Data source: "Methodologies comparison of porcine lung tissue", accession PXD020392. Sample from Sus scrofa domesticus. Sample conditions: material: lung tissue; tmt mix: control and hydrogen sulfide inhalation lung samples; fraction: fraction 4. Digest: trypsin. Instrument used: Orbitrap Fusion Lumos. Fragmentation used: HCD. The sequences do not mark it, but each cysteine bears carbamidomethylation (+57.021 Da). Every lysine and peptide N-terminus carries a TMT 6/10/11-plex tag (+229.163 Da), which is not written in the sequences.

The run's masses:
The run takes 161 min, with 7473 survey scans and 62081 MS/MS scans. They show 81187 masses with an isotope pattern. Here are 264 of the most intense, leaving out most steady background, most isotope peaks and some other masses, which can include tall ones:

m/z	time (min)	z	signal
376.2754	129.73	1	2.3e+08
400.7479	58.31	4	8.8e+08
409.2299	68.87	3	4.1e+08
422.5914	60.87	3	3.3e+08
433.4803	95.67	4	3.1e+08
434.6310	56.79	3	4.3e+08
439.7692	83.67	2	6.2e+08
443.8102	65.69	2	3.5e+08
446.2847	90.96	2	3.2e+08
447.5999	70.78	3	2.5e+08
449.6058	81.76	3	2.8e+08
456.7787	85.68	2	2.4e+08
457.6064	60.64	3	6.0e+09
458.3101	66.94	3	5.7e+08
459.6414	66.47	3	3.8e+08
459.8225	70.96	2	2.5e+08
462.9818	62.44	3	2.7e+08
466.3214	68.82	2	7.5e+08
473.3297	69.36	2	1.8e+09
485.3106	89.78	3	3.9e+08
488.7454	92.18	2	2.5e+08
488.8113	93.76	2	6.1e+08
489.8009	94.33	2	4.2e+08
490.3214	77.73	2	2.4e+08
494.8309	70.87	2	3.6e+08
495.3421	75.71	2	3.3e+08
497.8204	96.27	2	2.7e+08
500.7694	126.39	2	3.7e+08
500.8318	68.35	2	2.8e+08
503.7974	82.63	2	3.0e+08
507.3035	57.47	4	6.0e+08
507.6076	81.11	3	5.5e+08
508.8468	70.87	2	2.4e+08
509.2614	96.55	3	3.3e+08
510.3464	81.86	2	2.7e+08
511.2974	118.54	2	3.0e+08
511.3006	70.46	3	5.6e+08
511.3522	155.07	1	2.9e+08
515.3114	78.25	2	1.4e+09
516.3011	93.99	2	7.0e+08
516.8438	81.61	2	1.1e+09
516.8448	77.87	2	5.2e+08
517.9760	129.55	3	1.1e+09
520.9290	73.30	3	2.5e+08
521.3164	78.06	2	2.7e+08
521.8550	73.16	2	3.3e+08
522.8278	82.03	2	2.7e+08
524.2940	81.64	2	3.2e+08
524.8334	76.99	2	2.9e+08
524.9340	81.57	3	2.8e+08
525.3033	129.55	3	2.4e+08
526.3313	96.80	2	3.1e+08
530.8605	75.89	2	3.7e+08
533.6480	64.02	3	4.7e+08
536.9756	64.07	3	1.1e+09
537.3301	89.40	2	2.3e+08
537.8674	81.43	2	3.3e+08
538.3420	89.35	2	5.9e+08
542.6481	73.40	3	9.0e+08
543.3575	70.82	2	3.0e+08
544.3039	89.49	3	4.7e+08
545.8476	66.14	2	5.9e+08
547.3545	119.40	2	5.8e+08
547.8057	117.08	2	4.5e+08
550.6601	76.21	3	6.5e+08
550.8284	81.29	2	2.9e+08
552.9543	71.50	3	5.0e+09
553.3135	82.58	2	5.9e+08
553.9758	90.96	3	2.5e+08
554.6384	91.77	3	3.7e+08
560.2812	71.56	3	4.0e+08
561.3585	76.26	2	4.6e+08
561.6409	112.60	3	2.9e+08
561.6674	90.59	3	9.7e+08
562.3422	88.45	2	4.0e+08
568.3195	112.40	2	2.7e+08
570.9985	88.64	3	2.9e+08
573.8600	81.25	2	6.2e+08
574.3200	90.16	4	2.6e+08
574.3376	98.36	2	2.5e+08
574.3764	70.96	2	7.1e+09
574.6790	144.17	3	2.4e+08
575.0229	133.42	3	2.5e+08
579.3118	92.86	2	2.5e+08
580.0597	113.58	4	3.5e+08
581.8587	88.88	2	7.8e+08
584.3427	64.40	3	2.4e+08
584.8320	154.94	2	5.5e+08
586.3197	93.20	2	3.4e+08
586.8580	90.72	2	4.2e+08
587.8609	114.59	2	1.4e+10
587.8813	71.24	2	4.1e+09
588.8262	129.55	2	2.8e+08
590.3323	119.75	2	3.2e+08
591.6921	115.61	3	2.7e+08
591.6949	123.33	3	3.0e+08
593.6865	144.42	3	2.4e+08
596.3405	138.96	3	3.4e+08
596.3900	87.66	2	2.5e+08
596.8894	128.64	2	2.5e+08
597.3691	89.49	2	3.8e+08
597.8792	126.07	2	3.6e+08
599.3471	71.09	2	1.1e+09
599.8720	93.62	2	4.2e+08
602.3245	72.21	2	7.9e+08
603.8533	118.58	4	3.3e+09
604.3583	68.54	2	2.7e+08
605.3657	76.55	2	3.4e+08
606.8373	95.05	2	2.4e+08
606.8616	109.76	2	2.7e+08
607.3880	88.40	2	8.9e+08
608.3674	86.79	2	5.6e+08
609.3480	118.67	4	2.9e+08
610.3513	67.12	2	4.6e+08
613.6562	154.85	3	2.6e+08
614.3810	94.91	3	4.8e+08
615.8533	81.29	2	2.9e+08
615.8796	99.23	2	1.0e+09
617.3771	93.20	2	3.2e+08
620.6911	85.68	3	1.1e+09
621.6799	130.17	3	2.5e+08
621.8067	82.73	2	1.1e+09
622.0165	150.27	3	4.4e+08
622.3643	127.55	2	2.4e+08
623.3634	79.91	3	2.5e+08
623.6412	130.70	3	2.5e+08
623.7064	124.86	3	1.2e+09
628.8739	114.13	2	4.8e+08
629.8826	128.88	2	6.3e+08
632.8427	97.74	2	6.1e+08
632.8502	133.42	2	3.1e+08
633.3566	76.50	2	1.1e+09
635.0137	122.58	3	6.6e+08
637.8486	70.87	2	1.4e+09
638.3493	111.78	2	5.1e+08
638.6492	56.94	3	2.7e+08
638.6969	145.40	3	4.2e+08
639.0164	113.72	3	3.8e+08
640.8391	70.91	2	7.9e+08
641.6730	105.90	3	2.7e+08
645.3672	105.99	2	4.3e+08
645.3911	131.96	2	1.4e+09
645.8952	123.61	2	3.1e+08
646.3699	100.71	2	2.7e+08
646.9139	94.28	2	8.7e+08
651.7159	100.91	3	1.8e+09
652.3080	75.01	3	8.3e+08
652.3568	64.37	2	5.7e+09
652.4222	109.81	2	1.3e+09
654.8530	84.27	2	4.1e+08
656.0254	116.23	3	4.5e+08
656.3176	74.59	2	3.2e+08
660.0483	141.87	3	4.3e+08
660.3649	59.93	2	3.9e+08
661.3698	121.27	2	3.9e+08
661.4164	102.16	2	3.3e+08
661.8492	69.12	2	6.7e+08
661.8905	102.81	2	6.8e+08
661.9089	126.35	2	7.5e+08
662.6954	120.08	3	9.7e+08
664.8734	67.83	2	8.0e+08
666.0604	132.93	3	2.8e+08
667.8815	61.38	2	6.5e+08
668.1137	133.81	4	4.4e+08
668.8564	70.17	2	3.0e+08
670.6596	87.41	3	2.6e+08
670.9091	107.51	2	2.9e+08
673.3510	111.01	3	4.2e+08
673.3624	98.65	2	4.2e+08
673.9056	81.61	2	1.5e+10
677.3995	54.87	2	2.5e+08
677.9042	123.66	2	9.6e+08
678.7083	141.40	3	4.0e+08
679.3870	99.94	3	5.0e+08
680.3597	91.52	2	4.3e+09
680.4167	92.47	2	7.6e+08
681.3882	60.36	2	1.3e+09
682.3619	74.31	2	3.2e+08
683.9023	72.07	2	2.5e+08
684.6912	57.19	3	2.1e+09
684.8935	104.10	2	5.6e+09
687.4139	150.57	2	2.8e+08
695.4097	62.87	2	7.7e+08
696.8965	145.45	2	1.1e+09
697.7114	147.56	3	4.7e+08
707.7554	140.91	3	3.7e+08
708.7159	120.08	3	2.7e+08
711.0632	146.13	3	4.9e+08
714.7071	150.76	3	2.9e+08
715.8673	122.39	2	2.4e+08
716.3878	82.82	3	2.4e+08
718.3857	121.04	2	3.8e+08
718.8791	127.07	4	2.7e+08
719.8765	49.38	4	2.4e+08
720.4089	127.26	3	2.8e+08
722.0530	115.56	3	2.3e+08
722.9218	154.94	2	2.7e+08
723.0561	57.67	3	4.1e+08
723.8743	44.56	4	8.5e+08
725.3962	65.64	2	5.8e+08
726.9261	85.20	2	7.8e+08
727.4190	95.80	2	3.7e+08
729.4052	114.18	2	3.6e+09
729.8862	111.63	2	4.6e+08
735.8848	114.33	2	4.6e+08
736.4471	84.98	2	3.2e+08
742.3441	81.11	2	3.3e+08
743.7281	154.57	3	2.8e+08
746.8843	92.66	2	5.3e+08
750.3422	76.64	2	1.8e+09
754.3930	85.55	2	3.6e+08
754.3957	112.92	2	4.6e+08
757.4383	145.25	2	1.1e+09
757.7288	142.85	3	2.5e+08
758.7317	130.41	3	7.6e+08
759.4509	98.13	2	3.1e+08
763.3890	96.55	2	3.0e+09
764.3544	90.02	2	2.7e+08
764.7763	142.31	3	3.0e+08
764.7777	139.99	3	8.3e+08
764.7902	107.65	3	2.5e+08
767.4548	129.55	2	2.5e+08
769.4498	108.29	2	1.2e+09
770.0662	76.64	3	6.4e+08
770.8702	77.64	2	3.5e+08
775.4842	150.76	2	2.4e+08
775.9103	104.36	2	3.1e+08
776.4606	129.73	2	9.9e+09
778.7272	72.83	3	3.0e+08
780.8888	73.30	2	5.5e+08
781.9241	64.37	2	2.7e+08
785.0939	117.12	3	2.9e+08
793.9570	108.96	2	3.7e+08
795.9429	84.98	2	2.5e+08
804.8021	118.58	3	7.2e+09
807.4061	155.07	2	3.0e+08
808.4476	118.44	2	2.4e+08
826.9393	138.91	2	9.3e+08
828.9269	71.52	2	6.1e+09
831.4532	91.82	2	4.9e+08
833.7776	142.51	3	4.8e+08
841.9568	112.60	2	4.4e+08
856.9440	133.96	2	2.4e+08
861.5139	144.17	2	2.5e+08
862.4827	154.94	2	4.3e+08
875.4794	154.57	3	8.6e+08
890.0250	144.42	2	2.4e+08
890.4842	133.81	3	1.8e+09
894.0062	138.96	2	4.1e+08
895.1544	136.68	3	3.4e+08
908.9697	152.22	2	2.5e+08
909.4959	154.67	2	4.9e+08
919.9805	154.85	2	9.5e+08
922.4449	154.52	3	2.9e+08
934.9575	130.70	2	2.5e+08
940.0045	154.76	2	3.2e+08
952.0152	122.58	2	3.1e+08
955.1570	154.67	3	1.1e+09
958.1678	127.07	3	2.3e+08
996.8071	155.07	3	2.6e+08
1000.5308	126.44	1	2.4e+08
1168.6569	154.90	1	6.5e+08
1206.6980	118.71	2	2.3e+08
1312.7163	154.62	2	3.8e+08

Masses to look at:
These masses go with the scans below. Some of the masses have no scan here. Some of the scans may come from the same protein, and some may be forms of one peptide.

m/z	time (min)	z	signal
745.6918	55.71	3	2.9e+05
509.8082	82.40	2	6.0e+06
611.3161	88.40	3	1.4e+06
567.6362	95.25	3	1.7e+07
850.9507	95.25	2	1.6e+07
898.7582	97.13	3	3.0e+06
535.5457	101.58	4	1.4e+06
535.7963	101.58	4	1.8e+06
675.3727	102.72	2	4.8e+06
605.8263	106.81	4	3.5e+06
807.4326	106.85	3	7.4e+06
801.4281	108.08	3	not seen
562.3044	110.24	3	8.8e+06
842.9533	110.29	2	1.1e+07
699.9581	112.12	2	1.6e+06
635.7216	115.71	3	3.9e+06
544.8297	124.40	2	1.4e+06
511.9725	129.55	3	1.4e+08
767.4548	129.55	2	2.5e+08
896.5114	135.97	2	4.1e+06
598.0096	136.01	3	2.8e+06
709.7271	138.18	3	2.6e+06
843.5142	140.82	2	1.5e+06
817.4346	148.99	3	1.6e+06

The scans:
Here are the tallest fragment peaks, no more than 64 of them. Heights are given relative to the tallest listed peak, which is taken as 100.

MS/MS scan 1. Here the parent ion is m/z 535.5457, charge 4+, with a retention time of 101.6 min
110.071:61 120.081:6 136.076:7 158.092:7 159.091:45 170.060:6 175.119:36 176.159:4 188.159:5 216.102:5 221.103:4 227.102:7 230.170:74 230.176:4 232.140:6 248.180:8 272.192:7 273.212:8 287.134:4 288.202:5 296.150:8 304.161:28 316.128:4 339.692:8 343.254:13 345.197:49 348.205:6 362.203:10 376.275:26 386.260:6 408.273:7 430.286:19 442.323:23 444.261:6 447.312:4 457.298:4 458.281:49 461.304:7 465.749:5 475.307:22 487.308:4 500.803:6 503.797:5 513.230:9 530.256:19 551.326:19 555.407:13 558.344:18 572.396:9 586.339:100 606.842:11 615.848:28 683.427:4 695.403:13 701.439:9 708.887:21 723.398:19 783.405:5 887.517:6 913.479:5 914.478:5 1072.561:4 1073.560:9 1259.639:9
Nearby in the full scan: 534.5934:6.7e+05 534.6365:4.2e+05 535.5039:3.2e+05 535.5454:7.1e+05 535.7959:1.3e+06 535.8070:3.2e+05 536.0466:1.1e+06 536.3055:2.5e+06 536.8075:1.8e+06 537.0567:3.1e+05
Best match: DIQHWETLKPEER (very high)
Fragment matches: 586.339 (b3) | 230.170 (tag ion) | 110.071 (immonium H) | 458.281 (b2) | 345.197 (b1) | 159.091 (immonium W) | 175.119 (y1) | 615.848 (y8 2+) | 304.161 (y2) | 708.887 (y9 2+) | 530.256 (y4) | 551.326 (y7 2+) | 723.398 (b4) | 430.286 (a2) | 558.344 (a3) | 695.403 (a4) | 606.842 (y8-H2O 2+) | 362.203 (b4 2+) | 572.396 (int(TLK)) | 701.439 (int(ETLK)) | 513.230 (y4-NH3) | 227.102 (int(PE)) | 158.092 (y1-NH3) | 500.803 (y6 2+) | 887.517 (y5) | 444.261 (y5 2+) | 316.128 (int(WE)) | 287.134 (y2-NH3)

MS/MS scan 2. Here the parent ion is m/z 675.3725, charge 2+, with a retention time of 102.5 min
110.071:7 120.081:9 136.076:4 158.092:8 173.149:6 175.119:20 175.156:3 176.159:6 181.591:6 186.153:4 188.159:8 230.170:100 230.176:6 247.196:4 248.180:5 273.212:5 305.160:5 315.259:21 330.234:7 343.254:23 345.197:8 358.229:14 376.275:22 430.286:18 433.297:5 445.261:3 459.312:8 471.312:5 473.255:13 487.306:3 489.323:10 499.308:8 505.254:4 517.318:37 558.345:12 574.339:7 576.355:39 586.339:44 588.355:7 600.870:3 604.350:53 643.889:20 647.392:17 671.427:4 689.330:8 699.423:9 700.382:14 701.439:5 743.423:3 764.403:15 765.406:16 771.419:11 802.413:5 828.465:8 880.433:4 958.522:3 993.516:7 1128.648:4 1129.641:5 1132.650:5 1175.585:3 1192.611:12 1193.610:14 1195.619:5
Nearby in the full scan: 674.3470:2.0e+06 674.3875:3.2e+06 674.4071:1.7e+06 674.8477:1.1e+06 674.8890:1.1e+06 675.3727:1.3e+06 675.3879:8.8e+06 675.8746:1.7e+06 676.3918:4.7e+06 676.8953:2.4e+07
Best match: QLDNAVSAFR (very high)
Fragment matches: 230.170 (tag ion) | 586.339 (b3) | 175.119 (y1) | 764.403 (y7) | 700.382 (b4) | 358.229 (b1) | 558.345 (a3) | 771.419 (b5) | 120.081 (immonium F) | 158.092 (y1-NH3) | 330.234 (a1) | 471.312 (b2) | 305.160 (y2-NH3) | 743.423 (a5)

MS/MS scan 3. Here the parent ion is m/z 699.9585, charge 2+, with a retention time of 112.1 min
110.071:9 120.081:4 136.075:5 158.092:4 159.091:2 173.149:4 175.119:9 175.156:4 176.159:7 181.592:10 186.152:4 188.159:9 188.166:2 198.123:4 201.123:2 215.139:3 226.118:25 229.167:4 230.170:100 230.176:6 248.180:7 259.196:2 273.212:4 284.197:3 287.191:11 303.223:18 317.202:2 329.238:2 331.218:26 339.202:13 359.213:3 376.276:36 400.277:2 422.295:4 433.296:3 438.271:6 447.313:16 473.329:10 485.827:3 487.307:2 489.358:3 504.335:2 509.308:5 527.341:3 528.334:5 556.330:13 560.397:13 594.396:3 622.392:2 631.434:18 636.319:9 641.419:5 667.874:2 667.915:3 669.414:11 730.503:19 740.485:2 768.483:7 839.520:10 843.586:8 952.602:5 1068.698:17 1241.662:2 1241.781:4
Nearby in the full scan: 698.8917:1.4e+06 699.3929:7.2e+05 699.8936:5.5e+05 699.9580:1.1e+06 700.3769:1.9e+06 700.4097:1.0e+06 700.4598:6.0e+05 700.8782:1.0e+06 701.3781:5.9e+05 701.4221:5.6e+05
Best match: TPQIVALAK (very high)
Fragment matches: 230.170 (tag ion) | 376.276 (y1) | 331.218 (b1) | 226.118 (int(PQ)) | 730.503 (y5) | 303.223 (a1) | 631.434 (y4) | 1068.698 (y8) | 447.313 (y2) | 339.202 (int(PQI)) | 556.330 (b3) | 560.397 (y3) | 669.414 (b4) | 839.520 (b6) | 843.586 (y6) | 768.483 (b5) | 438.271 (int(PQIV)) | 528.334 (a3) | 641.419 (a4) | 952.602 (b7) | 509.308 (int(PQIVA)) | 198.123 (int(PQ-CO)) | 422.295 (y6 2+) | 284.197 (int(IVA)) | 622.392 (int(PQIVAL)) | 400.277 (a2) | 740.485 (a5)

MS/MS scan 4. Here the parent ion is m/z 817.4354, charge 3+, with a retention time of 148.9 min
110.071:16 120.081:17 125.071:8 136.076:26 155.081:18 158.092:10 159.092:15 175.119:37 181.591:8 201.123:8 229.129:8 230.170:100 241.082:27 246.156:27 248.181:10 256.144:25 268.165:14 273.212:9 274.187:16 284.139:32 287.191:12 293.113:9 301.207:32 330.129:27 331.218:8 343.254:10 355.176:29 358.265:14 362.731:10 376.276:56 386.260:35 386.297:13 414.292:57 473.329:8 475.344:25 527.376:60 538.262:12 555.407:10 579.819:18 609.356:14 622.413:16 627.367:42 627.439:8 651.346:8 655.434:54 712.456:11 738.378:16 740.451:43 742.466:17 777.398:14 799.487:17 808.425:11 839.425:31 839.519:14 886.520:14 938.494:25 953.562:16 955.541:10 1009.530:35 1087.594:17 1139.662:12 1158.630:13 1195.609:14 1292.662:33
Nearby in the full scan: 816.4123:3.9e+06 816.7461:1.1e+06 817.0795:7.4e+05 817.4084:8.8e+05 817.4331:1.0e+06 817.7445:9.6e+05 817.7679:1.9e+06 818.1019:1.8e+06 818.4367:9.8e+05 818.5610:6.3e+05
Best match: AILQSGSSNAPWAVTSLYEAR (very high)
Fragment matches: 230.170 (tag ion) | 527.376 (b3) | 414.292 (b2) | 655.434 (b4) | 175.119 (y1) | 1009.530 (y9) | 1292.662 (y11) | 284.139 (int(PW)) | 301.207 (b1) | 839.425 (y7) | 355.176 (int(APW)) | 246.156 (y2) | 136.076 (immonium Y) | 938.494 (y8) | 256.144 (int(PW-CO)) | 1087.594 (b9) | 799.487 (b6) | 742.466 (b5) | 738.378 (y6) | 159.092 (immonium W) | 1195.609 (y10) | 886.520 (b7) | 1158.630 (b10) | 386.297 (a2) | 538.262 (y4) | 955.541 (b8-H2O) | 158.092 (y1-NH3) | 273.212 (a1) | 293.113 (int(YE)) | 229.129 (y2-NH3) | 651.346 (y5) | 201.123 (int(VT)) | 627.439 (a4)

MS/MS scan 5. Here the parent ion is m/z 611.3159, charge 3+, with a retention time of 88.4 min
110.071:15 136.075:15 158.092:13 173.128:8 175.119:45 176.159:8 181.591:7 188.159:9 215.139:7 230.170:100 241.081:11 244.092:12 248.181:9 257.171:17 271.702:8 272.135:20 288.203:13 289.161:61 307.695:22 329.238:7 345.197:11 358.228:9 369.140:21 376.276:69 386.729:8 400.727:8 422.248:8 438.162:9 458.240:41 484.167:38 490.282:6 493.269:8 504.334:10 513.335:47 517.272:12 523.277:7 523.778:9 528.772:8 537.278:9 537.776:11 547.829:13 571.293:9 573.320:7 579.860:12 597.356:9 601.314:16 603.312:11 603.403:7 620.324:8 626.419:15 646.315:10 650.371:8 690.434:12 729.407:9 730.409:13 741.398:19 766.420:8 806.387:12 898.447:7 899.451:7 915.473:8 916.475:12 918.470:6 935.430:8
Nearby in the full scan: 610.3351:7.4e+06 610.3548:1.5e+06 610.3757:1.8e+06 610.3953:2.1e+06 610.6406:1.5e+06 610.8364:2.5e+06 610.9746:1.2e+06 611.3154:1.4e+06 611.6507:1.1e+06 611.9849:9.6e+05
Best match: RLDGEDASLELDNR (very high)
Fragment matches: 230.170 (tag ion) | 289.161 (y2) | 175.119 (y1) | 458.240 (b6 2+) | 307.695 (b3 2+) | 272.135 (y2-NH3) | 158.092 (y1-NH3) | 517.272 (y4) | 916.475 (prec 2+) | 537.776 (b8 2+ 13C) | 646.315 (y5) | 537.278 (b8 2+) | 597.356 (b3-NH3) | 400.727 (b5 2+) | 915.473 (b6) | 899.451 (y8-H2O) | 898.447 (b6-NH3)

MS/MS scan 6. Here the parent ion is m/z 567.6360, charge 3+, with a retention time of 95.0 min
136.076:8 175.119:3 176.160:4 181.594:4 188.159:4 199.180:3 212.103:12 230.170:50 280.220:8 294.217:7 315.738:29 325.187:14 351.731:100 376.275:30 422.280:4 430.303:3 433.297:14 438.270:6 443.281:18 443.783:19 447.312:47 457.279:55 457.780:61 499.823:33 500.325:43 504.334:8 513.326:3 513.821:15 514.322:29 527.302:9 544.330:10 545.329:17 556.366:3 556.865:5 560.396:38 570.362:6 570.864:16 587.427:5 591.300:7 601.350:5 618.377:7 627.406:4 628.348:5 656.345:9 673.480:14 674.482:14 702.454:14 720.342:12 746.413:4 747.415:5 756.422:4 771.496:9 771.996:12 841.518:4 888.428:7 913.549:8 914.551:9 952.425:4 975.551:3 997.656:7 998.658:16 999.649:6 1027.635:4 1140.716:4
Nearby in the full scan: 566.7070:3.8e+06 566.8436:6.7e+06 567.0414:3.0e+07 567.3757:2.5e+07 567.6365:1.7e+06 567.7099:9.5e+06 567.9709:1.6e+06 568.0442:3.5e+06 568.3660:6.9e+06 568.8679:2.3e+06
Best match: M(+15.99)VDEYSLNAGK (high)
Fragment matches: 230.170 (tag ion) | 376.275 (y1) | 433.297 (y2) | 720.342 (b4) | 527.302 (b3-CH4SO) | 656.345 (b4-CH4SO) | 504.334 (y3) | 136.076 (immonium Y) | 591.300 (b3) | 618.377 (y4) | 601.350 (y4-NH3) | 952.425 (b6-H2O)
Likely co-fragmented peptide: KDPNIIIAK, charge 3, m/z 567.04; its peaks: 447.312 (y2) | 560.396 (y3) | 673.480 (y4) | 702.454 (b2) | 913.549 (b4) | 997.656 (y7)

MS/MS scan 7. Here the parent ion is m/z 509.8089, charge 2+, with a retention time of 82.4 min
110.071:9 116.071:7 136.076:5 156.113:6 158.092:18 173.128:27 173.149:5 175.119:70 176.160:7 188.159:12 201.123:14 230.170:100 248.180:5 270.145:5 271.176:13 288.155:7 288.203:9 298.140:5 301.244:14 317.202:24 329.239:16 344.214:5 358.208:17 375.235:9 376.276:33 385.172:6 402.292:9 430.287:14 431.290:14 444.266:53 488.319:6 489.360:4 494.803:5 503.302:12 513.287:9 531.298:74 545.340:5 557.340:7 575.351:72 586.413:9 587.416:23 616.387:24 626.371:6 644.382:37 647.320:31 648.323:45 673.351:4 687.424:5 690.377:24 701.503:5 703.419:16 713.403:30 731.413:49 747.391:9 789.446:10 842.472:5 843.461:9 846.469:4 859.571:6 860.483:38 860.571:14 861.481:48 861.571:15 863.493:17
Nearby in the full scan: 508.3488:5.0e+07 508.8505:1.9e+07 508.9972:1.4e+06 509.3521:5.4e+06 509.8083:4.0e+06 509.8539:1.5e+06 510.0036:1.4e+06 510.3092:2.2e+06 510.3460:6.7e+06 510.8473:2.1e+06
Best match: VDSISIR (very high)
Fragment matches: 230.170 (tag ion) | 531.298 (b3) | 575.351 (y5) | 175.119 (y1) | 444.266 (b2) | 731.413 (b5) | 644.382 (b4) | 713.403 (b5-H2O) | 173.128 (int(SI-CO)) | 690.377 (y6) | 616.387 (a4) | 158.092 (y1-NH3) | 358.208 (y3-NH3) | 329.239 (b1) | 703.419 (a5) | 301.244 (a1) | 201.123 (int(SI)) | 271.176 (y2-NH3) | 503.302 (a3) | 375.235 (y3) | 288.203 (y2) | 513.287 (b3-H2O) | 557.340 (y5-H2O) | 288.155 (int(SIS)) | 626.371 (b4-H2O) | 488.319 (y4) | 270.145 (int(SIS-H2O)) | 673.351 (y6-NH3)

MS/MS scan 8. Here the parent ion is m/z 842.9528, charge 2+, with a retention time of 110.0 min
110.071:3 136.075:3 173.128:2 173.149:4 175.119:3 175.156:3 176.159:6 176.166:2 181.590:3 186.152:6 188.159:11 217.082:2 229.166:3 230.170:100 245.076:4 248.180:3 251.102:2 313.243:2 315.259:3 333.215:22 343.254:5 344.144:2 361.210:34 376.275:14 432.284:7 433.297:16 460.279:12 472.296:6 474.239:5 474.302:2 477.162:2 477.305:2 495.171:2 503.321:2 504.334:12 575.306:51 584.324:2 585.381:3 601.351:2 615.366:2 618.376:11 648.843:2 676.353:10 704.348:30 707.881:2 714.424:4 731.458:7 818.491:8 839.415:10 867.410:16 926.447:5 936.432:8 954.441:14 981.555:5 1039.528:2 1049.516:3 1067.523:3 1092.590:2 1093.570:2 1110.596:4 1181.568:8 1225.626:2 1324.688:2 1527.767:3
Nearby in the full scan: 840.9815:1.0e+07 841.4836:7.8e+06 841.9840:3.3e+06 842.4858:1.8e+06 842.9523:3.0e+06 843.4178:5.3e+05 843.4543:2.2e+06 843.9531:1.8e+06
Relative to scan 6, this peptide measures about 16.00 Da lighter. The peaks in common include scan 6's y1, y2, y3 and y4. Shifted by that mass: that scan's b3 to 575.306, b4 to 704.348.
Best match: MVDEYSLNAGK (very high)
Fragment matches: 230.170 (tag ion) | 575.306 (b3) | 361.210 (b1) | 704.348 (b4) | 333.215 (a1) | 867.410 (b5) | 433.297 (y2) | 954.441 (b6) | 376.275 (y1) | 460.279 (b2) | 504.334 (y3) | 618.376 (y4) | 839.415 (a5) | 676.353 (a4) | 818.491 (y6) | 936.432 (b6-H2O) | 1181.568 (b8) | 432.284 (a2) | 731.458 (y5) | 926.447 (a6) | 981.555 (y7) | 245.076 (int(DE)) | 1110.596 (y8) | 1049.516 (b7-H2O) | 1067.523 (b7) | 136.075 (immonium Y) | 601.351 (y4-NH3) | 251.102 (int(YS)) | 1324.688 (y10) | 217.082 (int(DE-CO)) | 344.144 (int(VDE)) | 495.171 (int(DEYS)) | 1039.528 (a7) | 1225.626 (y9) | 1092.590 (y8-H2O) | 1093.570 (y8-NH3)

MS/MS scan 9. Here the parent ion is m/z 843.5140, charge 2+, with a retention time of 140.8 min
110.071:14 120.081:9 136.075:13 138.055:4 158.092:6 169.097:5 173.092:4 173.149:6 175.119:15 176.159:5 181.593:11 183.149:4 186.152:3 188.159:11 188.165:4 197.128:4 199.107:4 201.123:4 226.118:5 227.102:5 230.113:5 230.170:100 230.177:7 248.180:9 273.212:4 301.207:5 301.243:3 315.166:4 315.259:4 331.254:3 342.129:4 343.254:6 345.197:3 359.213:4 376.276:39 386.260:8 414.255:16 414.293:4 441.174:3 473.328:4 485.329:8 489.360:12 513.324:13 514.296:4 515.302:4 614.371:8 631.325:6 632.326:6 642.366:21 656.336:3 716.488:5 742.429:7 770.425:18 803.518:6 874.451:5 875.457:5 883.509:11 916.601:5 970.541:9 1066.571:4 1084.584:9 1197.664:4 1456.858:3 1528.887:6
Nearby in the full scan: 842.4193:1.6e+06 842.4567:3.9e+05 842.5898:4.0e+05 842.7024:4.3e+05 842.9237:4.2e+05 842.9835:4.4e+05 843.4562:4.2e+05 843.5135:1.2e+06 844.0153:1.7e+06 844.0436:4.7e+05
Best match: PSVEQLSNLIK (very high)
Fragment matches: 230.170 (tag ion) | 376.276 (y1) | 642.366 (b4) | 770.425 (b5) | 414.255 (b2) | 513.324 (b3) | 489.360 (y2) | 883.509 (b6) | 970.541 (b7) | 1084.584 (b8) | 485.329 (a3) | 386.260 (a2) | 614.371 (a4) | 742.429 (a5) | 803.518 (y5) | 716.488 (y4) | 916.601 (y6) | 1197.664 (b9) | 315.166 (int(LSN)) | 1066.571 (b8-H2O)

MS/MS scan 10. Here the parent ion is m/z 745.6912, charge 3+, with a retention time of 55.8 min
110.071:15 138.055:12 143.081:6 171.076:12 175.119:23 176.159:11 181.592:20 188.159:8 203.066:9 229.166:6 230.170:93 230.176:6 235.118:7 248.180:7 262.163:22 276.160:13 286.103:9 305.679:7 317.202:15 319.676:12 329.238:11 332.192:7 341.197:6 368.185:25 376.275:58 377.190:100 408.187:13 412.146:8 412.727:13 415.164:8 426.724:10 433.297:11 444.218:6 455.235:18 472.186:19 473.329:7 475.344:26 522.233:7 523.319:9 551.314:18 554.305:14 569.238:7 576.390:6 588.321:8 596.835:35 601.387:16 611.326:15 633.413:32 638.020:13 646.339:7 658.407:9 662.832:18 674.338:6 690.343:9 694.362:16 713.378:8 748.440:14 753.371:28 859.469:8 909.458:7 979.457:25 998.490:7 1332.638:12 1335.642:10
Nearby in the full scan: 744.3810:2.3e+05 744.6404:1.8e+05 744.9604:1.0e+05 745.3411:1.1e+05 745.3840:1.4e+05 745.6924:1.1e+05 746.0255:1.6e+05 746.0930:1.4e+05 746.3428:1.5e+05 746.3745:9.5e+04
Best match: SPHSDVGCSSDEDGTVK (very high)
Fragment matches: 377.190 (b5 2+) | 230.170 (tag ion) | 376.275 (y1) | 633.413 (y4) | 753.371 (b5) | 475.344 (y2) | 368.185 (b5-H2O 2+) | 455.235 (b7 2+) | 551.314 (b3) | 317.202 (b1) | 110.071 (immonium H) | 748.440 (y5) | 276.160 (b3 2+) | 319.676 (b4 2+) | 426.724 (b6 2+) | 523.319 (a3) | 203.066 (int(SD)) | 859.469 (y6-H2O) | 909.458 (b7) | 235.118 (int(PH)) | 576.390 (y3)

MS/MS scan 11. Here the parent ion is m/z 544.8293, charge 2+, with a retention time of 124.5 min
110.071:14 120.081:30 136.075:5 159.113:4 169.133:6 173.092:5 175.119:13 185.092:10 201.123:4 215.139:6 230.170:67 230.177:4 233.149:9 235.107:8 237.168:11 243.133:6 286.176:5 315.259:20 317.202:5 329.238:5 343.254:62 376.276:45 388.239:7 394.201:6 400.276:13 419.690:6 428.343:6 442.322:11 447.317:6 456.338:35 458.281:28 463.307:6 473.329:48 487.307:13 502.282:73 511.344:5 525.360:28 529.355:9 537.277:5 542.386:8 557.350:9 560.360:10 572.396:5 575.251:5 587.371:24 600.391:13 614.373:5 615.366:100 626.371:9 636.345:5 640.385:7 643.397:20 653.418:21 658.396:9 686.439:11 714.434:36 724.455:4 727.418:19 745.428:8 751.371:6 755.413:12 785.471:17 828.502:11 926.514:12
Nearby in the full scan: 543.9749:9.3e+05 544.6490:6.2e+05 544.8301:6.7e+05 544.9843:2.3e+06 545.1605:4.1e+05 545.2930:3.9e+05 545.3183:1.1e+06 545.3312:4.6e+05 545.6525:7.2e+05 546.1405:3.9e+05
Best match: SANLVAATL (very high)
Fragment matches: 615.366 (b4) | 502.282 (b3) | 230.170 (tag ion) | 714.434 (b5) | 587.371 (y6) | 785.471 (b6) | 686.439 (a5) | 233.149 (y2) | 388.239 (b2) | 215.139 (y2-H2O) | 317.202 (b1) | 286.176 (y3-H2O)

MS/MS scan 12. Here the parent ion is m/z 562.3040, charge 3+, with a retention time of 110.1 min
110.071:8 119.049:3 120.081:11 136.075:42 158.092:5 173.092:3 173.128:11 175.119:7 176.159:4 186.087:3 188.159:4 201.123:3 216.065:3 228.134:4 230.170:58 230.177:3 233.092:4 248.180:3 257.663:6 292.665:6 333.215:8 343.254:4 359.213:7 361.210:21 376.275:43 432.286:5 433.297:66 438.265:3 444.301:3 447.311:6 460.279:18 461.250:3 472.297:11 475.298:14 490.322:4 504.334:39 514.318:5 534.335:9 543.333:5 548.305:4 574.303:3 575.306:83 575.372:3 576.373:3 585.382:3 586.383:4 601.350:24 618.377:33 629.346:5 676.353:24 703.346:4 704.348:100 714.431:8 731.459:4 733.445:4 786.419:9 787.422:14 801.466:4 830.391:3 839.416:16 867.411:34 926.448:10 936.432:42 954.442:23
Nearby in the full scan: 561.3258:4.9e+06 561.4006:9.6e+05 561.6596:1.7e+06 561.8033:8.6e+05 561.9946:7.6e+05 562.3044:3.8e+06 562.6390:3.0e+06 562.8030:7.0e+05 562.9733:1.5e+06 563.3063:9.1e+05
The same neutral mass as scan 8, in a different charge state and at about the same time. Recurring here: that scan's b4, b5, b6, y1, y2, y3, y4 and y5.
Best match: MVDEYSLNAGK (very high)
Fragment matches: 704.348 (b4) | 575.306 (b3) | 433.297 (y2) | 230.170 (tag ion) | 376.275 (y1) | 936.432 (b6-H2O) | 136.075 (immonium Y) | 504.334 (y3) | 867.411 (b5) | 618.377 (y4) | 676.353 (a4) | 601.350 (y4-NH3) | 954.442 (b6) | 361.210 (b1) | 460.279 (b2) | 839.416 (a5) | 173.128 (int(SL-CO)) | 926.448 (a6) | 714.431 (y5-NH3) | 333.215 (a1) | 158.092 (int(NA-CO)) | 432.286 (a2) | 228.134 (int(LN)) | 801.466 (y6-NH3) | 731.459 (y5) | 201.123 (int(SL)) | 186.087 (int(NA))

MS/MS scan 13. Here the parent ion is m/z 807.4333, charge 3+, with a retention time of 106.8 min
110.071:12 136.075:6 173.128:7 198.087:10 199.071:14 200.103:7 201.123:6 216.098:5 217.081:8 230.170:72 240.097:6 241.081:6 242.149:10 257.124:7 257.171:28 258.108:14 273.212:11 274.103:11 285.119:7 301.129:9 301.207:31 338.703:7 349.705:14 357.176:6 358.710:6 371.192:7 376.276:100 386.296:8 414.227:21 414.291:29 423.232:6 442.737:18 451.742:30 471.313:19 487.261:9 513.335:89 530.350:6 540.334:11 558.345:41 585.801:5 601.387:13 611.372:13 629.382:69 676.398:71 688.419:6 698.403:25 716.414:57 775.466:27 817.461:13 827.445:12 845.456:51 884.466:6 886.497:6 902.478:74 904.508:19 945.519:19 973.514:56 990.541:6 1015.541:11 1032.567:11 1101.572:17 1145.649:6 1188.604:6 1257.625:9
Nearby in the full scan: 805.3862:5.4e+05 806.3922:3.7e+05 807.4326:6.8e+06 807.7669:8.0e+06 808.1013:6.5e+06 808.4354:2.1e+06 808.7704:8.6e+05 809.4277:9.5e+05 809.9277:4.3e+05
Best match: AIGSASEGAQSSLQEVYHK (very high)
Fragment matches: 376.276 (y1) | 513.335 (y2) | 902.478 (b8) | 230.170 (tag ion) | 676.398 (y3) | 629.382 (b5) | 716.414 (b6) | 973.514 (b9) | 845.456 (b7) | 558.345 (b4) | 301.207 (b1) | 414.291 (b2) | 257.171 (y2 2+) | 775.466 (y4) | 698.403 (b6-H2O) | 945.519 (a9) | 904.508 (y5) | 471.313 (b3) | 1101.572 (b10) | 258.108 (int(QE)) | 199.071 (int(SE-H2O)) | 817.461 (a7) | 611.372 (b5-H2O) | 601.387 (a5) | 110.071 (immonium H) | 827.445 (b7-H2O) | 274.103 (int(SEG)) | 1032.567 (y6) | 1015.541 (y6-NH3) | 273.212 (a1) | 540.334 (b4-H2O) | 198.087 (int(QS-H2O)) | 242.149 (int(LQ)) | 301.129 (int(YH)) | 1257.625 (b12-H2O) | 217.081 (int(SE)) | 386.296 (a2) | 173.128 (int(SL-CO)) | 371.192 (int(LQE)) | 338.703 (y3 2+) | 200.103 (int(AQ)) | 257.124 (int(GAQ)) | 688.419 (a6) | 136.075 (immonium Y) | 1145.649 (y7) | 240.097 (int(QE-H2O)) | 886.497 (y5-H2O) | 1188.604 (b11) | 530.350 (a4) | 357.176 (int(QEV)) | 884.466 (b8-H2O) | 201.123 (int(SL)) | 216.098 (int(QS))

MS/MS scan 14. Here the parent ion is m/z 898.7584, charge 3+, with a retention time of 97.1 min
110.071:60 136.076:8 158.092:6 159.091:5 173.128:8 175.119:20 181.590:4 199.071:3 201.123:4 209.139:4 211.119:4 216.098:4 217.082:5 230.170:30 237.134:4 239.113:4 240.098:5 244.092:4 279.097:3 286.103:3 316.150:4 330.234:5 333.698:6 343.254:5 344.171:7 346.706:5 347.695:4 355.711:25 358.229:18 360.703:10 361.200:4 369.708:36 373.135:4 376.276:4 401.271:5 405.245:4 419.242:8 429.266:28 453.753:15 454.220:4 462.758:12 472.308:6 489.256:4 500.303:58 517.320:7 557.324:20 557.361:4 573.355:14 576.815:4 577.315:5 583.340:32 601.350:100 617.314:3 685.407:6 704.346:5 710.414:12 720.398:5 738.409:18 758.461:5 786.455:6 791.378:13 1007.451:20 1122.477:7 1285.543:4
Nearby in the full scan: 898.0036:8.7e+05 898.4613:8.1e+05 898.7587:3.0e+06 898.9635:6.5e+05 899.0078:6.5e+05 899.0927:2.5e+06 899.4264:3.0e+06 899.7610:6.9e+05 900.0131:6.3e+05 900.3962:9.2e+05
Best match: QAATHVSLDQEYDSESSQQWR (very high)
Fragment matches: 601.350 (b4) | 110.071 (immonium H) | 500.303 (b3) | 369.708 (b5 2+) | 583.340 (b4-H2O) | 230.170 (tag ion) | 429.266 (b2) | 1007.451 (y8) | 175.119 (y1) | 738.409 (b5) | 358.229 (b1) | 453.753 (b7-H2O 2+) | 573.355 (a4) | 791.378 (y6) | 462.758 (b7 2+) | 710.414 (a5) | 360.703 (b5-H2O 2+) | 419.242 (b6 2+) | 136.076 (immonium Y) | 173.128 (int(SL-CO)) | 344.171 (y2-NH3) | 1122.477 (y9) | 158.092 (y1-NH3) | 472.308 (a3) | 704.346 (y5) | 159.091 (immonium W) | 577.315 (b9 2+ 13C) | 720.398 (b5-H2O) | 401.271 (a2) | 330.234 (a1) | 217.082 (int(SE)) | 211.119 (int(TH-CO)) | 361.200 (y2) | 1285.543 (y10) | 239.113 (int(TH)) | 237.134 (int(HV)) | 201.123 (int(SL)) | 576.815 (b9 2+) | 209.139 (int(HV-CO)) | 489.256 (y3) | 244.092 (int(DQ)) | 373.135 (int(DQE)) | 316.150 (int(SLD)) | 216.098 (int(SQ)) | 199.071 (int(SE-H2O)) | 617.314 (y4) | 279.097 (int(YD))

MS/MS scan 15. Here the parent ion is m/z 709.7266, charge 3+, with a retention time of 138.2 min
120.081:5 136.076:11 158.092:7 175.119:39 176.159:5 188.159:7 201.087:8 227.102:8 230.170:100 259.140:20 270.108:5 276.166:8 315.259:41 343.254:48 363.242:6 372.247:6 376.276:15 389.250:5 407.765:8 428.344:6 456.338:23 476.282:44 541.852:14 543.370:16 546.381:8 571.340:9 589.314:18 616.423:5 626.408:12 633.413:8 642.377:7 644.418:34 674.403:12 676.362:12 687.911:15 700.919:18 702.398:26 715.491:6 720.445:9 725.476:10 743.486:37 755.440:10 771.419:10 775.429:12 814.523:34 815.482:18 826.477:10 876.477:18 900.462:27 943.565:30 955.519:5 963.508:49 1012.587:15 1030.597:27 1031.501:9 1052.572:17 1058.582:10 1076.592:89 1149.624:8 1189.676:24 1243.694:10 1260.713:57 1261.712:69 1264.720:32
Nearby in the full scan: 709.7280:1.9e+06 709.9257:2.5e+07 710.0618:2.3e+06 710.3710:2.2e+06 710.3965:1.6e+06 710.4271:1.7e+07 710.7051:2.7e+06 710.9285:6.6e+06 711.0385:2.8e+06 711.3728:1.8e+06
Best match: NTSGLLYPPEAPELQIR (high)
Fragment matches: 230.170 (tag ion) | 175.119 (y1) | 702.398 (b5) | 815.482 (b6) | 589.314 (b4) | 1052.572 (y9) | 674.403 (a5) | 136.076 (immonium Y) | 755.440 (y6) | 826.477 (y7) | 1149.624 (y10) | 158.092 (y1-NH3) | 955.519 (y8)
Likely co-fragmented peptide: ILSTVAESITR, charge 2, m/z 709.93; its peaks: 276.166 (y2) | 389.250 (y3) | 456.338 (b2) | 476.282 (y4) | 543.370 (b3) | 644.418 (b4) | 676.362 (y6) | 743.486 (b5) | 775.429 (y7) | 814.523 (b6) | 876.477 (y8) | 943.565 (b7) | 963.508 (y9) | 1030.597 (b8) | 1076.592 (y10)

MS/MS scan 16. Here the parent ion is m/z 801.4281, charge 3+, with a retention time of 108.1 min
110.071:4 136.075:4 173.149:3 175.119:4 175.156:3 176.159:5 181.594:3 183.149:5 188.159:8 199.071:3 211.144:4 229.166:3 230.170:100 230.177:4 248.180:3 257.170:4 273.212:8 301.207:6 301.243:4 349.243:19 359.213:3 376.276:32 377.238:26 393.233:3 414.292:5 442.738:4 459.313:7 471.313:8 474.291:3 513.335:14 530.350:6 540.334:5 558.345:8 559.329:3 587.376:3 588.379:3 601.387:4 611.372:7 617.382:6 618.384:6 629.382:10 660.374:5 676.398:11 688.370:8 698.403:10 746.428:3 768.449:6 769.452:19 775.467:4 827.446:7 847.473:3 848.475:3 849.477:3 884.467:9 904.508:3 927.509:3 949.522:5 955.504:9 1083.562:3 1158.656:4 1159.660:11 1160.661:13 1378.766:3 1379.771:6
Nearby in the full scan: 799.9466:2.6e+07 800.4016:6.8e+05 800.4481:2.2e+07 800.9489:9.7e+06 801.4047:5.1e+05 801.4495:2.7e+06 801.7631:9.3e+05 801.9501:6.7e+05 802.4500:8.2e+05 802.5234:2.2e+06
Relative to scan 13, this peptide measures about 18.02 Da lighter. The peaks in common include scan 13's b4, b5, y1, y2, y2 2+, y3, y4 and y5. Shifted by that mass: scan 13's b6 to 698.403, b7 to 827.446, b8 to 884.467, b9 to 955.504, b10 to 1083.562.
Best match: AIGSAS(-18.01)EGAQSSLQEVYHK (moderate); or AIGSASE(-18.01)GAQSSLQEVYHK (very low)
Fragment matches (top candidate): 230.170 (tag ion) | 376.276 (y1) | 513.335 (y2) | 676.398 (y3) | 698.403 (b6) | 629.382 (b5) | 884.467 (b8) | 955.504 (b9) | 471.313 (b3) | 558.345 (b4) | 273.212 (a1) | 827.446 (b7) | 611.372 (b5-H2O) | 301.207 (b1) | 530.350 (a4) | 414.292 (b2) | 540.334 (b4-H2O) | 601.387 (a5) | 110.071 (immonium H) | 136.075 (immonium Y) | 257.170 (y2 2+) | 775.467 (y4) | 904.508 (y5) | 927.509 (a9) | 1083.562 (b10)

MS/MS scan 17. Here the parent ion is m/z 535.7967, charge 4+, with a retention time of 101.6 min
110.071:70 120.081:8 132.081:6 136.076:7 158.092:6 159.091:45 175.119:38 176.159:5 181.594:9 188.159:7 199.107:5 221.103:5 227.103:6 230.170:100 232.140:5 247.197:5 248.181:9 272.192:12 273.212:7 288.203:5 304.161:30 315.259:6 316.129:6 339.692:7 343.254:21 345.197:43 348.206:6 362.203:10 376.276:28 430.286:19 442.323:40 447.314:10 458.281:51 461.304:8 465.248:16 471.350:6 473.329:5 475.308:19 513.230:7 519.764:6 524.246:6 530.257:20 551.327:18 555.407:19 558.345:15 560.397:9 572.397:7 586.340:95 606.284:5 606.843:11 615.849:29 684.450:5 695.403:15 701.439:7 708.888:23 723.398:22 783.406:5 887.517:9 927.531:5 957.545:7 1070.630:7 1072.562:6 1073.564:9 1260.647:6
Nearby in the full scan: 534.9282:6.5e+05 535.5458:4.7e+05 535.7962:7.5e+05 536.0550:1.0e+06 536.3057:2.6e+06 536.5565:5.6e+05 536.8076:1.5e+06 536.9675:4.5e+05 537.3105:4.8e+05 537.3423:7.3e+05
Best match: DIQHWETLKPEER at M+1 (very high)
Fragment matches: 230.170 (tag ion) | 586.340 (b3) | 110.071 (immonium H) | 458.281 (b2) | 159.091 (immonium W) | 345.197 (b1) | 175.119 (y1) | 304.161 (y2) | 615.849 (y8 2+) | 708.888 (y9 2+) | 723.398 (b4) | 530.257 (y4) | 430.286 (a2) | 551.327 (y7 2+) | 558.345 (a3) | 695.403 (a4) | 606.843 (y8-H2O 2+) | 362.203 (b4 2+) | 887.517 (y5) | 513.230 (y4-NH3) | 701.439 (int(ETLK)) | 572.397 (int(TLK)) | 471.350 (int(LK)) | 316.129 (int(WE)) | 158.092 (y1-NH3) | 519.764 (b6 2+) | 227.103 (int(PE)) | 199.107 (int(PE-CO))

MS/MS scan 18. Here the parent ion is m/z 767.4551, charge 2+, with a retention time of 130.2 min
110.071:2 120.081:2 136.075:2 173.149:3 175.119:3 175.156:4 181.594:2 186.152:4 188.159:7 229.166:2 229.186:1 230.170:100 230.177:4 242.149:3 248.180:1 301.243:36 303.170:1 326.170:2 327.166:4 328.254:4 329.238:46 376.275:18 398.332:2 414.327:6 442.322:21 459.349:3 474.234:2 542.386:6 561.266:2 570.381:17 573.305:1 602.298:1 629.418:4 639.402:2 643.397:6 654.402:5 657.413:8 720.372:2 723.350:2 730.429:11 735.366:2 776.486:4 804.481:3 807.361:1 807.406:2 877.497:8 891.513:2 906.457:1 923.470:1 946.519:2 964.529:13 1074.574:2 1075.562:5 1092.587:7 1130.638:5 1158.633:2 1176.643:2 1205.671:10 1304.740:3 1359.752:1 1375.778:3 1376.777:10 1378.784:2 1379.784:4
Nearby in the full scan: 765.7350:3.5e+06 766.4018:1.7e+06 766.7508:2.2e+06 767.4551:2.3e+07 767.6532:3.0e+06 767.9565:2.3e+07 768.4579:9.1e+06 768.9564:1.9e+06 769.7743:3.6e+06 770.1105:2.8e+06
Best match: VIQHCPPPK (high)
Fragment matches: 230.170 (tag ion) | 329.238 (b1) | 301.243 (a1) | 442.322 (b2) | 376.275 (y1) | 570.381 (b3) | 964.529 (b6) | 1205.671 (y8) | 1092.587 (y7) | 414.327 (a2) | 542.386 (a3) | 1130.638 (a8) | 1075.562 (y7-NH3) | 242.149 (int(IQ)) | 110.071 (immonium H) | 946.519 (b6-H2O) | 1158.633 (b8)

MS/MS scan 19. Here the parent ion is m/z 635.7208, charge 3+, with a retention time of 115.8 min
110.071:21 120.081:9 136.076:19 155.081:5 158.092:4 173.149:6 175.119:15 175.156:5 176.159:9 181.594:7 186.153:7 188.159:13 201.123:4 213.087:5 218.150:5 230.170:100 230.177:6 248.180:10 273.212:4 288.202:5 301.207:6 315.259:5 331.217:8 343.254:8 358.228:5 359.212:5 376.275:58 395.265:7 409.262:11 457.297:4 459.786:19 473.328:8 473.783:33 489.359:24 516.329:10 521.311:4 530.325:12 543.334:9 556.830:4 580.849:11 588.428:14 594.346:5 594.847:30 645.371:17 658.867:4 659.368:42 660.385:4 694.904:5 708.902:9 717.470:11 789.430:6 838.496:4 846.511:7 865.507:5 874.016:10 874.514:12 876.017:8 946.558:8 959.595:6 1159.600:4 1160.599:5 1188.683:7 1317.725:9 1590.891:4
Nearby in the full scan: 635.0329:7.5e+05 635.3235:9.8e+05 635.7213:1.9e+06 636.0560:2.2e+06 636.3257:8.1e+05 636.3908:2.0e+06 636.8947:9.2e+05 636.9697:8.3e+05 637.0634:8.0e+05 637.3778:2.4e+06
Best match: TKEELEEVIK (very high)
Fragment matches: 230.170 (tag ion) | 376.275 (y1) | 659.368 (b7 2+) | 473.783 (b4 2+) | 594.847 (b6 2+) | 489.359 (y2) | 588.428 (y3) | 530.325 (b5 2+) | 717.470 (y4) | 409.262 (b3 2+) | 1317.725 (b7) | 708.902 (b8 2+) | 331.217 (b1) | 946.558 (b4) | 846.511 (y5) | 1188.683 (b6) | 959.595 (y6)

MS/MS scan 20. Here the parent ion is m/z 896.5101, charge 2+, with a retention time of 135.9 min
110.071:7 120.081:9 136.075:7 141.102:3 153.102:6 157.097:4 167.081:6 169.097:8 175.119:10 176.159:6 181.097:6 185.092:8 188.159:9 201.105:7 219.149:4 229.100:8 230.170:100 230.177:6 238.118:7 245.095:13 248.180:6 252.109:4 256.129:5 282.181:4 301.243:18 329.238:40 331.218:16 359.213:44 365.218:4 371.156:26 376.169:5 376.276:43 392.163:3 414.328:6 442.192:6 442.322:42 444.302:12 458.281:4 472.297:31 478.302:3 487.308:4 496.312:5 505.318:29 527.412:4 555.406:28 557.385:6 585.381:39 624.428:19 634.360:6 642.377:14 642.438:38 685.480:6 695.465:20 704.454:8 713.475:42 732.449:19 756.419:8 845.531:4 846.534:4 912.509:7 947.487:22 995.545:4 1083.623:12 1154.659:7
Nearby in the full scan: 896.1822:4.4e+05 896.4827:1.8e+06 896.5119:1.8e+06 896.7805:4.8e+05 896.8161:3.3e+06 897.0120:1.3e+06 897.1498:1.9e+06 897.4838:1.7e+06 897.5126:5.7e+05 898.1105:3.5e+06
Best match: EILFIPSEEEK (very high)
Fragment matches: 230.170 (tag ion) | 359.213 (b1) | 376.276 (y1) | 585.381 (b3) | 472.297 (b2) | 505.318 (y2) | 947.487 (y6) | 732.449 (b4) | 331.218 (a1) | 444.302 (a2) | 120.081 (immonium F) | 704.454 (a4) | 634.360 (y3) | 557.385 (a3) | 487.308 (y2-H2O) | 846.534 (b5 13C) | 845.531 (b5)

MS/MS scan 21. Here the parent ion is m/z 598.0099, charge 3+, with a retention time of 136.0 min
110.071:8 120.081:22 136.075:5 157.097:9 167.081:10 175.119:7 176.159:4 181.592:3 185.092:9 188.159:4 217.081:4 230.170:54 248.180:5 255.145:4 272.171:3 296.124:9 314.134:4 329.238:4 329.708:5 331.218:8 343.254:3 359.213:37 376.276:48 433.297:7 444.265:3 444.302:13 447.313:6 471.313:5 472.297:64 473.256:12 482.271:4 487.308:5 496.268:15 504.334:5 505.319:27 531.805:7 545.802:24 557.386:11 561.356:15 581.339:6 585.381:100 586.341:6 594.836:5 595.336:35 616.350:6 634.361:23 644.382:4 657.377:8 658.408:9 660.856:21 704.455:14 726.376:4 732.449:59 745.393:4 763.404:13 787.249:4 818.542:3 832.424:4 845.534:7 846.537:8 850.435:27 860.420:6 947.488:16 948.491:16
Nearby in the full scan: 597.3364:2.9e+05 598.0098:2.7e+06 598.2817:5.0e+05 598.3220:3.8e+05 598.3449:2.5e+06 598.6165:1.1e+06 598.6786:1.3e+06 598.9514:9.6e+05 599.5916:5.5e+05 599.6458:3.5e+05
The same neutral mass as scan 20, at another charge and at about the same time. Recurring here: that scan's b2, b3, b4, b5, y1, y2, y3 and y6.
Best match: EILFIPSEEEK (very high)
Fragment matches: 585.381 (b3) | 472.297 (b2) | 732.449 (b4) | 230.170 (tag ion) | 376.276 (y1) | 359.213 (b1) | 505.319 (y2) | 850.435 (y5) | 634.361 (y3) | 120.081 (immonium F) | 948.491 (y6 13C) | 947.488 (y6) | 704.455 (a4) | 444.302 (a2) | 763.404 (y4) | 557.386 (a3) | 167.081 (int(PS-H2O)) | 157.097 (int(PS-CO)) | 185.092 (int(PS)) | 296.124 (int(PSE-H2O)) | 331.218 (a1) | 845.534 (b5) | 616.350 (y3-H2O) | 487.308 (y2-H2O) | 745.393 (y4-H2O) | 832.424 (y5-H2O) | 314.134 (int(PSE)) | 217.081 (int(SE))

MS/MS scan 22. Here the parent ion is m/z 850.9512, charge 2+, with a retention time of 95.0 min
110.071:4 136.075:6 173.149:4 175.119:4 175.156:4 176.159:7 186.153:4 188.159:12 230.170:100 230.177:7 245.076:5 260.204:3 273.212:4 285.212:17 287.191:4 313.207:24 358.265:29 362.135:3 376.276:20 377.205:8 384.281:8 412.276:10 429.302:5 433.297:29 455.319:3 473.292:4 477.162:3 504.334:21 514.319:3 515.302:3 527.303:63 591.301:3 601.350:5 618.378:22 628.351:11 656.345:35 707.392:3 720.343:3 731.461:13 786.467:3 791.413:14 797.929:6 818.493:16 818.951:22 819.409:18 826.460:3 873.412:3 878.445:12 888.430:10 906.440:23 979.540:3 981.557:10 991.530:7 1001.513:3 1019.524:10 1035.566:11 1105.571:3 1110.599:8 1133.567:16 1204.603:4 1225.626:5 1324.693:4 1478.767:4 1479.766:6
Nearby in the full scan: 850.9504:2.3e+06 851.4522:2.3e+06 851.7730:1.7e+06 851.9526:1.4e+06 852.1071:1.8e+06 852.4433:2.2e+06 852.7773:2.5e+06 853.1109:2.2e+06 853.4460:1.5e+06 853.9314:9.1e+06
Same neutral mass as scan 6, at another charge and at about the same time. Recurring here: scan 6's b3, b4, y1, y2, y3 and y4.
Best match: M(+15.99)VDEYSLNAGK (very high)
Fragment matches: 230.170 (tag ion) | 527.303 (b3-CH4SO) | 656.345 (b4-CH4SO) | 433.297 (y2) | 358.265 (y1-H2O) | 906.440 (b6-CH4SO) | 618.378 (y4) | 818.951 (prec-CH4SO 2+) | 504.334 (y3) | 376.276 (y1) | 819.409 (b5-CH4SO) | 818.493 (y6) | 1133.567 (b8-CH4SO) | 731.461 (y5) | 1019.524 (b7-CH4SO) | 981.557 (y7) | 412.276 (b2-CH4SO) | 1110.599 (y8) | 377.205 (b1) | 136.075 (immonium Y) | 601.350 (y4-NH3) | 1225.626 (y9) | 1204.603 (b9-CH4SO) | 1324.693 (y10) | 591.301 (b3) | 720.343 (b4)

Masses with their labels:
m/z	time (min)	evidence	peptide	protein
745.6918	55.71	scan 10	SPHSDVGCSSDEDGTVK	ROR1
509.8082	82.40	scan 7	VDSISIR	Peptide-N(4)-(N-acetyl-beta-glucosaminyl)asparagine amidase (A0A481BVY7)
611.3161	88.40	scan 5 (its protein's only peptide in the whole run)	RLDGEDASLELDNR	Actin-binding LIM protein 2 (A0A8D1BUF0) (rests on one peptide)
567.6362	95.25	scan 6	M(+15.99)VDEYSLNAGK	HKDC1
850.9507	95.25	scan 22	M(+15.99)VDEYSLNAGK	HKDC1
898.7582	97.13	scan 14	QAATHVSLDQEYDSESSQQWR	TRAPPC8
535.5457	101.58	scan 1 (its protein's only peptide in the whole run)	DIQHWETLKPEER	Ribonucleoside-diphosphate reductase subunit M2 (A0A8D1IGI9) (rests on one peptide)
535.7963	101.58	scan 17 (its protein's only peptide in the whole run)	DIQHWETLKPEER at M+1	Ribonucleoside-diphosphate reductase subunit M2 (A0A8D1IGI9) (rests on one peptide)
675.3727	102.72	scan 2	QLDNAVSAFR	TRAPPC8
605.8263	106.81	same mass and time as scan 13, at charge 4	AIGSASEGAQSSLQEVYHK	PSMA5
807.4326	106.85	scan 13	AIGSASEGAQSSLQEVYHK	PSMA5
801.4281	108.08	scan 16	AIGSAS(-18.01)EGAQSSLQEVYHK (site uncertain)	PSMA5
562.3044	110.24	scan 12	MVDEYSLNAGK	HKDC1
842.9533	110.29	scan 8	MVDEYSLNAGK	HKDC1
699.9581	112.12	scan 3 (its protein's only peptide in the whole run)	TPQIVALAK	MTMR4 (rests on one peptide)
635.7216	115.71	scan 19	TKEELEEVIK	PSMA5
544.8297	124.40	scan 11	SANLVAATL	HKDC1
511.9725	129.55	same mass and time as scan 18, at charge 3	VIQHCPPPK	ROR1
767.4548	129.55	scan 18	VIQHCPPPK	ROR1
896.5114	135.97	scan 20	EILFIPSEEEK	Peptide-N(4)-(N-acetyl-beta-glucosaminyl)asparagine amidase (A0A481BVY7)
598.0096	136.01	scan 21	EILFIPSEEEK	Peptide-N(4)-(N-acetyl-beta-glucosaminyl)asparagine amidase (A0A481BVY7)
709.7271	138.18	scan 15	NTSGLLYPPEAPELQIR	TRAPPC8
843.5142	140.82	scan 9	PSVEQLSNLIK	TRAPPC8
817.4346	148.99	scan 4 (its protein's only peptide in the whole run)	AILQSGSSNAPWAVTSLYEAR	BCHE (rests on one peptide)

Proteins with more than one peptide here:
- Scans 2, 9, 14 and 15: 4 peptides of Trafficking protein particle complex subunit 8 (TRAPPC8, A0A8D1AXS2). These scans cover residues 407-423, 622-631, 697-717 and 1307-1317 of its 1441 residues.
- Scans 6, 8, 11, 12 and 22: 2 peptides of Hexokinase-2 (HKDC1, A0A8D0YV73). These scans cover residues 382-390 and 828-838 of its 1016 residues.
- Scans 7, 20 and 21: 2 peptides of Peptide-N(4)-(N-acetyl-beta-glucosaminyl)asparagine amidase (A0A481BVY7). These scans cover residues 526-536 and 612-618 of its 702 residues.
- Scans 10 and 18: 2 peptides of Receptor tyrosine kinase like orphan receptor 1 (ROR1, A0A8D0QCG8). These scans cover residues 568-584 and 844-852 of its 937 residues.
- Scans 13, 16 and 19: 2 peptides of Proteasome subunit alpha type (PSMA5, A0A8D0NTD4). These scans cover residues 185-203 and 246-255 of its 257 residues.